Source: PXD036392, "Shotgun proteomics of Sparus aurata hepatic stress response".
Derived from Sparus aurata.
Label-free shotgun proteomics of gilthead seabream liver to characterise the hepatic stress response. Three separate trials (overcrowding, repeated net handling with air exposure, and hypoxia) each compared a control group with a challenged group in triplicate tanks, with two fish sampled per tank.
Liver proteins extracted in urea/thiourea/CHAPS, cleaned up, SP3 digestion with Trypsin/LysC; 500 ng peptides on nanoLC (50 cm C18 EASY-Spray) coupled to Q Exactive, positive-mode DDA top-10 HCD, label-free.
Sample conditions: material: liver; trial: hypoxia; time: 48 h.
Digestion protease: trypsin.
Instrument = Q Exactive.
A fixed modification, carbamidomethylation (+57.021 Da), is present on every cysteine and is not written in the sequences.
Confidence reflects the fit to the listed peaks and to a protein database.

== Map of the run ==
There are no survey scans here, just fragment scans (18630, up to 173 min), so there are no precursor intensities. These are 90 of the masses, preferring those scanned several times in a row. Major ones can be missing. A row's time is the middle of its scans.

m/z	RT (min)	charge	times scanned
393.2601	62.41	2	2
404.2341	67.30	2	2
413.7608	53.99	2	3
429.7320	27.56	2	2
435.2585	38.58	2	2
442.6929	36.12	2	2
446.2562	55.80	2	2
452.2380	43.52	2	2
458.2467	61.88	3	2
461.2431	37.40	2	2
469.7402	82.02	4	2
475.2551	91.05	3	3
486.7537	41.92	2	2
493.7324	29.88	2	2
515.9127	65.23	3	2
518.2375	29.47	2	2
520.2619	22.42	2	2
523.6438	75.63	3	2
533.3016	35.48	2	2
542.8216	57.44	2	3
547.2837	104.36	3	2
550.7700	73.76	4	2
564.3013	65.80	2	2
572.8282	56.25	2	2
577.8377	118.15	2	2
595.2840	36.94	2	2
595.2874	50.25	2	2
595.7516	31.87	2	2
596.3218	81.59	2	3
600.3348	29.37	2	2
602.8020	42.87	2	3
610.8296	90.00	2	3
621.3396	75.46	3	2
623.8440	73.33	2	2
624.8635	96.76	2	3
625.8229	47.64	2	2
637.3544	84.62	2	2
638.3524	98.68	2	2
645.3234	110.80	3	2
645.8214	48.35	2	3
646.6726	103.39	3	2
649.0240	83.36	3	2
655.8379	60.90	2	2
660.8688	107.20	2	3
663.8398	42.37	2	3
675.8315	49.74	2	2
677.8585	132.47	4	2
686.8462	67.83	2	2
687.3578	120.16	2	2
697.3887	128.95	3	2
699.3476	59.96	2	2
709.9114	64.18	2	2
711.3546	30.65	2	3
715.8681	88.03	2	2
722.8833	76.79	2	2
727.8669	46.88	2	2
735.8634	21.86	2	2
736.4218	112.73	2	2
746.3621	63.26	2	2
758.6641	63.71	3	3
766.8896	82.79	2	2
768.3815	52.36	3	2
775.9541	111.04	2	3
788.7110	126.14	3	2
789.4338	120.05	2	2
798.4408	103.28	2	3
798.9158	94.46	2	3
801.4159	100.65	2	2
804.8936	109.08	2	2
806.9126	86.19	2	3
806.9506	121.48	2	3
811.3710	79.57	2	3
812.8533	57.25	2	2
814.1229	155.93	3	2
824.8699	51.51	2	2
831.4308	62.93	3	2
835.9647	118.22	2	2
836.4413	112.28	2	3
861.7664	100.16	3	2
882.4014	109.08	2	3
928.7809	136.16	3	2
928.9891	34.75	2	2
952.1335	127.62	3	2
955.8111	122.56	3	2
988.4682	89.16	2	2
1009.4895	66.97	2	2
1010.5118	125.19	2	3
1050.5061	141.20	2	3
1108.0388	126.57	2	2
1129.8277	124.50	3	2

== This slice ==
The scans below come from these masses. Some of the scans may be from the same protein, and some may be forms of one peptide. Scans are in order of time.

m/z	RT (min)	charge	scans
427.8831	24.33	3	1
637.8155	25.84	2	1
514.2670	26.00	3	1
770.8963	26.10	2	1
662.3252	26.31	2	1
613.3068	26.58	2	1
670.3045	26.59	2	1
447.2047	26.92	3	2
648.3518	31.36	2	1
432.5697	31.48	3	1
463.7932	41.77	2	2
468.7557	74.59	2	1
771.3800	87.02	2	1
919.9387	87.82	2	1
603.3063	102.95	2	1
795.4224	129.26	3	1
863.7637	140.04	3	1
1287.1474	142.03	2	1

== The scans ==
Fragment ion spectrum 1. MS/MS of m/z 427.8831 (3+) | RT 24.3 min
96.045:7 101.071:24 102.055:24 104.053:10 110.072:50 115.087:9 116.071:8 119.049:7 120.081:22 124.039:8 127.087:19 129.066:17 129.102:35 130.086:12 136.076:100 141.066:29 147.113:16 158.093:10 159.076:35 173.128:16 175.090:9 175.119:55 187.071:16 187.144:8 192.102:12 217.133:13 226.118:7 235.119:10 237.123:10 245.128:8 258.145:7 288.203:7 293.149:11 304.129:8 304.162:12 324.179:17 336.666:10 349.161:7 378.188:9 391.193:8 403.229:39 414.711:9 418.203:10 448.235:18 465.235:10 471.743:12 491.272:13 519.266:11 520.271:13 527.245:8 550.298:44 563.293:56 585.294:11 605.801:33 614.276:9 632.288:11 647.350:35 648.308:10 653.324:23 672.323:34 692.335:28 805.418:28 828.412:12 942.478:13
Assigned peaks:
175.119 → y1 +R
563.293 → y4 +PQY
692.335 → y5 +E
805.418 → y6 +I
942.478 → y7 +H
471.743 → y7++
520.271 → y8++ +P
605.801 → y11++ +GGG
129.066 → b2 +AG
101.071 → a2
158.093 → a3
349.161 → internal-GGPH
102.055 → imm(E)
110.072 → imm(H)
136.076 → imm(Y)
Candidates, best first:
  AGGGPHIEPQYR | 99%
From: NADH dehydrogenase [ubiquinone] 1 beta subcomplex subunit 2, mitochondrial (NDUFB2, A0A0F6MX68)

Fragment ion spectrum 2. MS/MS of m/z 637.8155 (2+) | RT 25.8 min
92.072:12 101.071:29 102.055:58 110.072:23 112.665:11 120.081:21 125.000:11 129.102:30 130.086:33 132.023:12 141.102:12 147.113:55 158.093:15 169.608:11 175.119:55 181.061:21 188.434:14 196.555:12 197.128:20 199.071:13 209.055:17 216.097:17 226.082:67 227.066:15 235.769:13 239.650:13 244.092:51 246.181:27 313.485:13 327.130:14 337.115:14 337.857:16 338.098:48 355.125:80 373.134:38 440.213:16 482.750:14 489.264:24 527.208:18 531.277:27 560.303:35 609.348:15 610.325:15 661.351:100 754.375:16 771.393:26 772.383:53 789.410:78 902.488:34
Assigned peaks:
147.113 → y1 +K
246.181 → y2 +V
489.264 → y4 +NE
560.303 → y5 +A
661.351 → y6 +T
789.410 → y7 +Q
902.488 → y8 +I
244.092 → b2 +EN
373.134 → b3 +E
129.102 → y1-H2O
130.086 → y1-NH3
771.393 → y7-H2O
772.383 → y7-NH3
226.082 → b2-H2O
227.066 → b2-NH3
355.125 → b3-H2O
102.055 → a1
216.097 → a2
101.071 → imm(Q)
Candidates, best first:
  ENEIQTANEVK | 99%
From: Kinesin-like protein (KIF5B, A0A671WMP3)

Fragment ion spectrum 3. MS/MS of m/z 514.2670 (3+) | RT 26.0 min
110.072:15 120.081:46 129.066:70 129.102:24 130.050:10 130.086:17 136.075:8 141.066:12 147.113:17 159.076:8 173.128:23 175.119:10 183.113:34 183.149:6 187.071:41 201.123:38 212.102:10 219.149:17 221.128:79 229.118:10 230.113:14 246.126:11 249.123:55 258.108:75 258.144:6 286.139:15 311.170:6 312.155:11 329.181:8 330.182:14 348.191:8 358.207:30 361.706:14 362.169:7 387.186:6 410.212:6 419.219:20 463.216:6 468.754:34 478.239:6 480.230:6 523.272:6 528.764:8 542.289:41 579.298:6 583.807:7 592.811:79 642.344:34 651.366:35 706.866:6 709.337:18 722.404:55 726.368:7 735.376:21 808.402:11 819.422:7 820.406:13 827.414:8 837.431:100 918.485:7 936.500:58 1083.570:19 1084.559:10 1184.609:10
Assigned peaks:
147.113 → y1 +K
358.207 → y3 +PN
651.366 → y5 +HR
722.404 → y6 +A
361.706 → y6++
837.431 → y7 +D
419.219 → y7++
936.500 → y8 +V
468.754 → y8++
1083.570 → y9 +F
542.289 → y9++
1184.609 → y10 +T
592.811 → y10++
642.344 → y11++ +V
706.866 → y12++ +E
735.376 → y13++ +G
129.066 → b2 +AG
258.108 → b3 +E
129.102 → y1-H2O
130.086 → y1-NH3
819.422 → y7-H2O
820.406 → y7-NH3
410.212 → y7-H2O++
918.485 → y8-H2O
583.807 → y10-H2O++
726.368 → y13-H2O++
230.113 → a3
159.076 → internal-GE-CO
173.128 → internal-VT-CO
183.113 → internal-VT-H2O
187.071 → internal-GE
201.123 → internal-VT
212.102 → internal-PN
221.128 → internal-TF-CO
229.118 → internal-EV
249.123 → internal-TF
286.139 → internal-GEV
330.182 → internal-VTF-H2O
348.191 → internal-VTF
362.169 → internal-FVD
387.186 → internal-GEVT
463.216 → internal-TFVD
480.230 → internal-DAHR
110.072 → imm(H)
120.081 → imm(F)
Candidates, best first:
  AGEVTFVDAHRPNK | 99%
From: Serine/arginine-rich splicing factor 5 (srsf5a, A0A671YNW8)

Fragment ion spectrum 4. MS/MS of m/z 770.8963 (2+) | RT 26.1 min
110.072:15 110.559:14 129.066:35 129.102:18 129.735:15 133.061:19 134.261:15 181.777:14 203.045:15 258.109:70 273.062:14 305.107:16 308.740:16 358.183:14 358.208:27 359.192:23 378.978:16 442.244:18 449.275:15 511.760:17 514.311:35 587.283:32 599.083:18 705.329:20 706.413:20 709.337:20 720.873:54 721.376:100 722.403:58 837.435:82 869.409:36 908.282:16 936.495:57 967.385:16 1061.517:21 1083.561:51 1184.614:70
The same neutral mass as scan 3, at another charge and at about the same time. Shared peaks include scan 3's b2, b3, y3, y6, y7, y8, y9 and y10.
Assigned peaks:
358.208 → y3 +PNK
514.311 → y4 +R
722.403 → y6 +AH
837.435 → y7 +D
936.495 → y8 +V
1083.561 → y9 +F
1184.614 → y10 +T
129.066 → b2 +AG
258.109 → b3 +E
129.102 → y1-H2O
587.283 → b6-H2O
110.072 → imm(H)
Candidates, best first:
  AGEVTFVDAHRPNK | 99%
From: Serine/arginine-rich splicing factor 5 (srsf5a, A0A671YNW8)

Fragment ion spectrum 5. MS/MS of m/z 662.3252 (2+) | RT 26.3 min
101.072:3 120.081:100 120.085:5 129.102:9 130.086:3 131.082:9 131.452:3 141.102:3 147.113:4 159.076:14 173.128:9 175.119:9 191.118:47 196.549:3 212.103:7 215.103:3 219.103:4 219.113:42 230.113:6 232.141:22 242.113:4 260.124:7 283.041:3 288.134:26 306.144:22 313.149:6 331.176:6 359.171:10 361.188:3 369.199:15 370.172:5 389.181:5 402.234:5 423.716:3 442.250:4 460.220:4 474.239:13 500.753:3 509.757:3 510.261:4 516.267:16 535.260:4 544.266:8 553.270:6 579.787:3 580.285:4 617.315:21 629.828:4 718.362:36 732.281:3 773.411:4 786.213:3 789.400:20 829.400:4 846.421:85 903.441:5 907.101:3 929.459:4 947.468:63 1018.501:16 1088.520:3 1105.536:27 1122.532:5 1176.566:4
Assigned peaks:
175.119 → y1 +R
232.141 → y2 +G
369.199 → y3 +H
516.267 → y4 +F
617.315 → y5 +T
718.362 → y6 +T
789.400 → y7 +A
846.421 → y8 +G
423.716 → y8++
947.468 → y9 +T
474.239 → y9++
1018.501 → y10 +A
509.757 → y10++
1105.536 → y11 +S
553.270 → y11++
1176.566 → y12 +A
219.113 → b2 +FA
306.144 → b3 +S
829.400 → y8-NH3
929.459 → y9-H2O
500.753 → y10-H2O++
1088.520 → y11-NH3
544.266 → y11-H2O++
579.787 → y12-H2O++
288.134 → b3-H2O
359.171 → b4-H2O
460.220 → b5-H2O
191.118 → a2
131.082 → internal-AS-CO
159.076 → internal-AS
212.103 → internal-ASA-H2O
230.113 → internal-ASA
242.113 → internal-SAT-H2O
260.124 → internal-SAT
120.081 → imm(F)
580.285 → y12-H2O++ iso1
Candidates, best first:
  FASATGATTFHGR | 99%
From: Small ribosomal subunit protein uS2 (rpsa, Q4QY71)

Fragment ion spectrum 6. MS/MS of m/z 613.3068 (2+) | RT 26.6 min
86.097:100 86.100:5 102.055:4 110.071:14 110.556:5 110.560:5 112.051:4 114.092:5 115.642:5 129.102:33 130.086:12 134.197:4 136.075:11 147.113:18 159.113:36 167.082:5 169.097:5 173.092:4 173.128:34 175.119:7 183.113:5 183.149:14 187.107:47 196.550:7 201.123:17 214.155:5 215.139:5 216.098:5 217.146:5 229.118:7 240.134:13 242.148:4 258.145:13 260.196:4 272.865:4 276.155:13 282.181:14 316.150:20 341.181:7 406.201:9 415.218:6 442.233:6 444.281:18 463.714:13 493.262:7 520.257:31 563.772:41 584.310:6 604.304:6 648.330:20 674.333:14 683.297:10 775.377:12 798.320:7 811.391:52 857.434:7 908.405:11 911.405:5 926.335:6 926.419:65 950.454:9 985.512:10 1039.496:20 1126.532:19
Assigned peaks:
147.113 → y1 +K
276.155 → y2 +E
648.330 → y5 +SRE
811.391 → y6 +Y
406.201 → y6++
926.419 → y7 +D
463.714 → y7++
1039.496 → y8 +L
520.257 → y8++
1126.532 → y9 +S
563.772 → y9++
187.107 → b2 +VS
415.218 → b4 +LD
950.454 → b8
129.102 → y1-H2O
130.086 → y1-NH3
258.145 → y2-H2O
908.405 → y7-H2O
169.097 → b2-H2O
282.181 → b3-H2O
159.113 → a2
604.304 → p-H2O++
173.128 → internal-SL-CO
183.113 → internal-SL-H2O
201.123 → internal-SL
229.118 → internal-LD
316.150 → internal-SLD
86.097 → imm(L/I)
102.055 → imm(E)
136.075 → imm(Y)
Candidates, best first:
  VSLDYSREEK | 99%
From: Purine nucleoside phosphorylase (pnp4b, A0A671UJG9)

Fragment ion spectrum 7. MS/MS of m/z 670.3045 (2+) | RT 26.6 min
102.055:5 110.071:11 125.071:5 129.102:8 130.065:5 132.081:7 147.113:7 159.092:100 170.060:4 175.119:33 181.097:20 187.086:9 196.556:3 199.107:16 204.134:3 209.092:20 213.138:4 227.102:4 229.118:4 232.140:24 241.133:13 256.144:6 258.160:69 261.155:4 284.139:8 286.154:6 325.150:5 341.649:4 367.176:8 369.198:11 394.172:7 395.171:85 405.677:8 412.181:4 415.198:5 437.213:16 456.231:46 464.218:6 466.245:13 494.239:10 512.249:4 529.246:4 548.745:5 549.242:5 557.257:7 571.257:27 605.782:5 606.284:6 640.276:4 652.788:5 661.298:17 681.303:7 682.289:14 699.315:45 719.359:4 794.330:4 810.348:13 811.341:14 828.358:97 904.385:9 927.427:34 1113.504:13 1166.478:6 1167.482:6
Assigned peaks:
175.119 → y1 +R
232.140 → y2 +G
369.198 → y3 +H
456.231 → y4 +S
571.257 → y5 +D
699.315 → y6 +Q
828.358 → y7 +E
927.427 → y8 +V
464.218 → y8++
1113.504 → y9 +W
557.257 → y9++
605.782 → y10++ +P
227.102 → b2 +EP
512.249 → b4 +WV
681.303 → y6-H2O
682.289 → y6-NH3
341.649 → y6-NH3++
810.348 → y7-H2O
405.677 → y7-H2O++
548.745 → y9-NH3++
209.092 → b2-H2O
395.171 → b3-H2O
494.239 → b4-H2O
102.055 → a1
199.107 → a2
661.298 → p-H2O++
229.118 → internal-VE
256.144 → internal-PW-CO
258.160 → internal-WV-CO
284.139 → internal-PW
286.154 → internal-WV
415.198 → internal-WVE
110.071 → imm(H)
159.092 → imm(W)
549.242 → y9-NH3++ iso1
606.284 → y10++ iso1
Candidates, best first:
  EPWVEQDSHGR | 99%
From: 4-hydroxyphenylpyruvate dioxygenase (hpda, A0A671TRB6)

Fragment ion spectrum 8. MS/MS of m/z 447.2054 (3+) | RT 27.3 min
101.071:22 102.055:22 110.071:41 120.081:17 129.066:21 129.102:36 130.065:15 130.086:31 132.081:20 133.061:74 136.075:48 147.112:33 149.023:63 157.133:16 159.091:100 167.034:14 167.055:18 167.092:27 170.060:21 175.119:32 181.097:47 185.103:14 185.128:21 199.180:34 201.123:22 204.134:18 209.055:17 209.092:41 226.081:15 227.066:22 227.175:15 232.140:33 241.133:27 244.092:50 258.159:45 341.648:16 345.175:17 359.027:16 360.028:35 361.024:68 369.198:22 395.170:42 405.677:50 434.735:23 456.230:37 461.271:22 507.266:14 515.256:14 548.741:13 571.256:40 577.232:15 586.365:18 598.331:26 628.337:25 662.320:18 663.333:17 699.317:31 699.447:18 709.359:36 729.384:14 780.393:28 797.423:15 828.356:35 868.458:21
Same neutral mass as scan 7, in a different charge state. Shared peaks include that scan's y1, y2, y3, y4, y5, y6 and y7.
Assigned peaks:
175.119 → y1 +R
232.140 → y2 +G
369.198 → y3 +H
185.103 → y3++
456.230 → y4 +S
571.256 → y5 +D
699.317 → y6 +Q
828.356 → y7 +E
341.648 → y6-NH3++
405.677 → y7-H2O++
548.741 → y9-NH3++
209.092 → b2-H2O
395.170 → b3-H2O
102.055 → a1
101.071 → imm(Q)
110.071 → imm(H)
159.091 → imm(W)
Candidates, best first:
  EPWVEQDSHGR | 99%
From: 4-hydroxyphenylpyruvate dioxygenase (hpda, A0A671TRB6)

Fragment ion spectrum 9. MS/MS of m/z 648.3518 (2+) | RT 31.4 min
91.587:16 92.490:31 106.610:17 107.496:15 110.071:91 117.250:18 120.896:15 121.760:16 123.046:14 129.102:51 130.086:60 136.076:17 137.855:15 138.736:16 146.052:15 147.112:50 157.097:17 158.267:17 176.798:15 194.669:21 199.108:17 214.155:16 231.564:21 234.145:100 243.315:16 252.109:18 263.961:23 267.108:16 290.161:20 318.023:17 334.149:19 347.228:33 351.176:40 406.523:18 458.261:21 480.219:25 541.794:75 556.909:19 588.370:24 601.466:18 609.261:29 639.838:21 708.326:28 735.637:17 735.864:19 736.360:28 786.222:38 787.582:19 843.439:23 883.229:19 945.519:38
Assigned peaks:
147.112 → y1 +K
234.145 → y2 +S
347.228 → y3 +I
588.370 → y5 +LQ
945.519 → y8 +EEV
541.794 → y9++ +H
351.176 → b3 +VNH
480.219 → b4 +E
609.261 → b5 +E
708.326 → b6 +V
129.102 → y1-H2O
130.086 → y1-NH3
458.261 → y4-NH3
334.149 → b3-NH3
639.838 → p-NH3++
252.109 → internal-NH
267.108 → internal-HE
110.071 → imm(H)
Candidates, best first:
  VNHEEVLQISK | 99%
From: Purine nucleoside phosphorylase (pnp4b, A0A671UJG9)

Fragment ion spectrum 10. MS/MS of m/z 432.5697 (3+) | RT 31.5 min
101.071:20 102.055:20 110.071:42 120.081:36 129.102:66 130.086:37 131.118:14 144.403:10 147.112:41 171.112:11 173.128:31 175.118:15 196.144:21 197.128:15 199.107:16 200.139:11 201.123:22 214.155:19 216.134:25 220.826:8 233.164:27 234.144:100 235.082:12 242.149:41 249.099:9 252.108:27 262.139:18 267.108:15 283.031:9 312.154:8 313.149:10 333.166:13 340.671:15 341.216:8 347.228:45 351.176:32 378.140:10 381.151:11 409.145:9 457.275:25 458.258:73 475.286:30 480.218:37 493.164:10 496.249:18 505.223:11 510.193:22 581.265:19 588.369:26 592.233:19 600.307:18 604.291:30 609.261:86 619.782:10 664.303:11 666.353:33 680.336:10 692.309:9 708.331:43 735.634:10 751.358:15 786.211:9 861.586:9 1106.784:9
The same neutral mass as scan 9, at another charge and at about the same time. Shared peaks include scan 9's b3, b4, b5, b6, y1, y2, y3 and y5.
Assigned peaks:
147.112 → y1 +K
234.144 → y2 +S
347.228 → y3 +I
475.286 → y4 +Q
588.369 → y5 +L
351.176 → b3 +VNH
480.218 → b4 +E
609.261 → b5 +E
708.331 → b6 +V
129.102 → y1-H2O
130.086 → y1-NH3
216.134 → y2-H2O
457.275 → y4-H2O
458.258 → y4-NH3
333.166 → b3-H2O
592.233 → b5-NH3
581.265 → a5
680.336 → a6
173.128 → internal-IS-CO
201.123 → internal-IS
214.155 → internal-LQ-CO
242.149 → internal-LQ
249.099 → internal-HE-H2O
252.108 → internal-NH
267.108 → internal-HE
341.216 → internal-VLQ
381.151 → internal-NHE
510.193 → internal-NHEE
101.071 → imm(Q)
102.055 → imm(E)
110.071 → imm(H)
Candidates, best first:
  VNHEEVLQISK | 99%
From: Purine nucleoside phosphorylase (pnp4b, A0A671UJG9)

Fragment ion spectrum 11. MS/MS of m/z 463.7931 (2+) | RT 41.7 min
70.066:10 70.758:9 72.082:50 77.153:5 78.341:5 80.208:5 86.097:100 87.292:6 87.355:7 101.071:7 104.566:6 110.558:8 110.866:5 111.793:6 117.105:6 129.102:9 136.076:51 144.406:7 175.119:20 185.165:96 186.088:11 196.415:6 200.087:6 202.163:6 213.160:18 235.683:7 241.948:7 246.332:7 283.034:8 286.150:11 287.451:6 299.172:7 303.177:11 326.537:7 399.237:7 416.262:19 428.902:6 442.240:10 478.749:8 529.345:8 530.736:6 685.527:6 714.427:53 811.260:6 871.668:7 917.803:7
Assigned peaks:
175.119 → y1 +R
303.177 → y2 +Q
416.262 → y3 +I
529.345 → y4 +I
714.427 → y6 +GQ
213.160 → b2 +LV
286.150 → y2-NH3
399.237 → y3-NH3
185.165 → a2
186.088 → internal-GQ
299.172 → internal-GQI
72.082 → imm(V)
86.097 → imm(L/I)
101.071 → imm(Q)
Candidates, best first:
  LVGQIIQR | 99%
From: Nucleoside diphosphate kinase (NME4, A0A671W9T0)

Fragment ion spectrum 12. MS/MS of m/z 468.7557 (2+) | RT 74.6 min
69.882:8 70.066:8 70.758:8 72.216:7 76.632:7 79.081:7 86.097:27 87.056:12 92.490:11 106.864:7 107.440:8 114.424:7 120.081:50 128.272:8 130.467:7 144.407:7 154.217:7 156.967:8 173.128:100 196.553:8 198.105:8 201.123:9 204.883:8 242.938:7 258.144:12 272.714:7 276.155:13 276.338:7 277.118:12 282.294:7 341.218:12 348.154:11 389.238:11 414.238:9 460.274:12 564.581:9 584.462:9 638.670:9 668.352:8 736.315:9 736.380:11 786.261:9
Assigned peaks:
276.155 → y2 +EK
389.238 → y3 +I
460.274 → y4 +A
736.380 → y6 +FE
201.123 → b2 +SL
258.144 → y2-H2O
173.128 → a2
277.118 → internal-FE
348.154 → internal-FEA
86.097 → imm(L/I)
120.081 → imm(F)
Candidates, best first:
  SLFEAIEK | 98%
From: 4-hydroxyphenylpyruvate dioxygenase (hpda, A0A671TRB6)

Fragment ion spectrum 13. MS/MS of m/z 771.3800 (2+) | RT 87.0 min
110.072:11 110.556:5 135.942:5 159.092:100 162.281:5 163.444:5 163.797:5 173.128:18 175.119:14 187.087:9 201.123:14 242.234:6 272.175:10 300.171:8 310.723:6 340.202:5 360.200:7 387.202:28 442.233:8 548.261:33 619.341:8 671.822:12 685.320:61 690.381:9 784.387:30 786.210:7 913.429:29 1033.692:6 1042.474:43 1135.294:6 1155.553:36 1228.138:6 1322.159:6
Assigned peaks:
175.119 → y1 +R
360.200 → y3 +AN
548.261 → y5 +GM
685.320 → y6 +H
784.387 → y7 +V
913.429 → y8 +E
1042.474 → y9 +E
1155.553 → y10 +L
201.123 → b2 +SL
387.202 → b3 +W
173.128 → a2
272.175 → internal-LW-CO
300.171 → internal-LW
110.072 → imm(H)
159.092 → imm(W)
Candidates, best first:
  SLWLEEVHGMANR | 99%
From: Aspartate aminotransferase (GOT2, A0A671UCE4)

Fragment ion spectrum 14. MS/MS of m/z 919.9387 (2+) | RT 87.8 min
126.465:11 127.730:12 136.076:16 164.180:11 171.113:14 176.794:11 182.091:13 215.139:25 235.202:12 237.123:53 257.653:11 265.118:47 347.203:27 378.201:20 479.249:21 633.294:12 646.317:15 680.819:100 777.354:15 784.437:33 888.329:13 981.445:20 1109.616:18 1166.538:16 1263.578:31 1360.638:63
Assigned peaks:
347.203 → y3 +TAR
646.317 → y6 +PSD
777.354 → y7 +M
981.445 → y9 +GF
1263.578 → y12 +PGQ
1360.638 → y13 +P
680.819 → y13++
265.118 → b2 +TY
378.201 → b3 +I
479.249 → b4 +T
237.123 → a2
215.139 → internal-IT
136.076 → imm(Y)
Candidates, best first:
  TYITPPGQGFMPSDTAR | 99%
From: N(6)-L-threonylcarbamoyladenine synthase (OSGEP, A0A671VPK1)

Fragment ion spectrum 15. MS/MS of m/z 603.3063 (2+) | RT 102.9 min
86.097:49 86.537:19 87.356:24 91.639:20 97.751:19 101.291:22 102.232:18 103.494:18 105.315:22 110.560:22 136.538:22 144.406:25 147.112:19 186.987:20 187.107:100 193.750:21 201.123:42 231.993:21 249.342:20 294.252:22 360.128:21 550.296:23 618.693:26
Assigned peaks: -
Candidates, best first: no reliable match

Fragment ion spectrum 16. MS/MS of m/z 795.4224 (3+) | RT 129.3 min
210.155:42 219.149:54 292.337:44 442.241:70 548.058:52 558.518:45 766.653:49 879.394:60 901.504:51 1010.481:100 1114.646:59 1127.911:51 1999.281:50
Assigned peaks: -
Candidates, best first: no peptide assigned

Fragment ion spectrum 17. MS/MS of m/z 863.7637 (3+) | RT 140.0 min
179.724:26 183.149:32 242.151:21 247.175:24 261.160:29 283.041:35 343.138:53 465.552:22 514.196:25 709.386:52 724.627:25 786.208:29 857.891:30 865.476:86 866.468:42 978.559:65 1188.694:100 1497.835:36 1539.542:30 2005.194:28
Assigned peaks:
709.386 → y6
865.476 → y8 +GV
978.559 → y9 +L
1188.694 → y11 +PI
1497.835 → y14 +PPD
343.138 → b3-H2O
Candidates, best first:
  SSWWGGVQM[+15.9949]GPPDPILGVSEAFKK | 50%
  other | 50%
From: Aspartate aminotransferase (GOT2, A0A671UCE4), if the peptide is right

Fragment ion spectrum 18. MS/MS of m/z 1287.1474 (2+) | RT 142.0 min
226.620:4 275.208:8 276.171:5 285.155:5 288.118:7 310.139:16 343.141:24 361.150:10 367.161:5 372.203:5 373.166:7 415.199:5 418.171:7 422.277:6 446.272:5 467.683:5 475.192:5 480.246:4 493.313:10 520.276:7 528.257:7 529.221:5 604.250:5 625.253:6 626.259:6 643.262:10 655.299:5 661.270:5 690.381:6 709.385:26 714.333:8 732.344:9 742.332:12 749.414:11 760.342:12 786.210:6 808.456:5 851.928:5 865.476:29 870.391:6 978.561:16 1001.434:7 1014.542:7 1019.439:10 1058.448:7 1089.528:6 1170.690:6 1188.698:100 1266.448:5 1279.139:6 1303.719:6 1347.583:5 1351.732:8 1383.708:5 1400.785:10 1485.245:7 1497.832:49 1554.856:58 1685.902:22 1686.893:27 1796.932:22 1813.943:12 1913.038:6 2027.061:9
Assigned peaks:
275.208 → y2 +KK
422.277 → y3 +F
493.313 → y4 +A
709.385 → y6 +SE
808.456 → y7 +V
865.476 → y8 +G
978.561 → y9 +L
1188.698 → y11 +PI
1303.719 → y12 +D
1400.785 → y13 +P
1497.832 → y14 +P
749.414 → y14++
1554.856 → y15 +G
1685.902 → y16 +M
1813.943 → y17 +Q
1913.038 → y18 +V
2027.061 → y20 +GG
361.150 → b3 +SSW
604.250 → b5 +WG
661.270 → b6 +G
760.342 → b7 +V
1019.439 → b9 +QM
1170.690 → y11-H2O
1796.932 → y17-NH3
343.141 → b3-H2O
529.221 → b4-H2O
643.262 → b6-H2O
742.332 → b7-H2O
870.391 → b8-H2O
1001.434 → b9-H2O
1058.448 → b10-H2O
732.344 → a7
276.171 → internal-FK
285.155 → internal-GVQ
288.118 → internal-SEA
310.139 → internal-PPD
367.161 → internal-GPPD
373.166 → internal-WW
520.276 → internal-PPDPI
1686.893 → y16 iso1
Candidates, best first:
  SSWWGGVQMGPPDPILGVSEAFKK | 99%
From: Aspartate aminotransferase (GOT2, A0A671UCE4)

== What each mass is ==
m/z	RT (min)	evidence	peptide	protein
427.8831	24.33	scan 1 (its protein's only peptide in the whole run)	AGGGPHIEPQYR	NDUFB2 (rests on one peptide)
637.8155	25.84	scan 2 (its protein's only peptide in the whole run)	ENEIQTANEVK	KIF5B (rests on one peptide)
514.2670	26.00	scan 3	AGEVTFVDAHRPNK	srsf5a
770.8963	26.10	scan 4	AGEVTFVDAHRPNK	srsf5a
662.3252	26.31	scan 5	FASATGATTFHGR	rpsa
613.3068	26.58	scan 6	VSLDYSREEK	pnp4b
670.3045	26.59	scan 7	EPWVEQDSHGR	hpda
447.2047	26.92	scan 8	EPWVEQDSHGR	hpda
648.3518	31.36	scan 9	VNHEEVLQISK	pnp4b
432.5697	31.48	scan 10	VNHEEVLQISK	pnp4b
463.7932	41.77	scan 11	LVGQIIQR	NME4
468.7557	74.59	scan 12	SLFEAIEK	hpda
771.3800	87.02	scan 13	SLWLEEVHGMANR	GOT2
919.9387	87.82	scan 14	TYITPPGQGFMPSDTAR	OSGEP
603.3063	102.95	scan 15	unassigned	-
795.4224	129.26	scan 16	unassigned	-
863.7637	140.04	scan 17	SSWWGGVQM[+15.9949]GPPDPILGVSEAFKK (only a guess)	GOT2, if the peptide is right
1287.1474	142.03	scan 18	SSWWGGVQMGPPDPILGVSEAFKK	GOT2

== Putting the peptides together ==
- Scans 6, 9 and 10: 2 peptides of Purine nucleoside phosphorylase (pnp4b, A0A671UJG9). These scans cover residues 246-266 of its 291 residues.
- Scans 7, 8 and 12: 2 peptides of 4-hydroxyphenylpyruvate dioxygenase (hpda, A0A671TRB6). These scans cover residues 120-130 and 367-374 of its 395 residues.
- Scans 13 and 18: 2 peptides of Aspartate aminotransferase (GOT2, A0A671UCE4). These scans cover residues 28-51 and 336-348 of its 428 residues. Scan 17 may belong here too.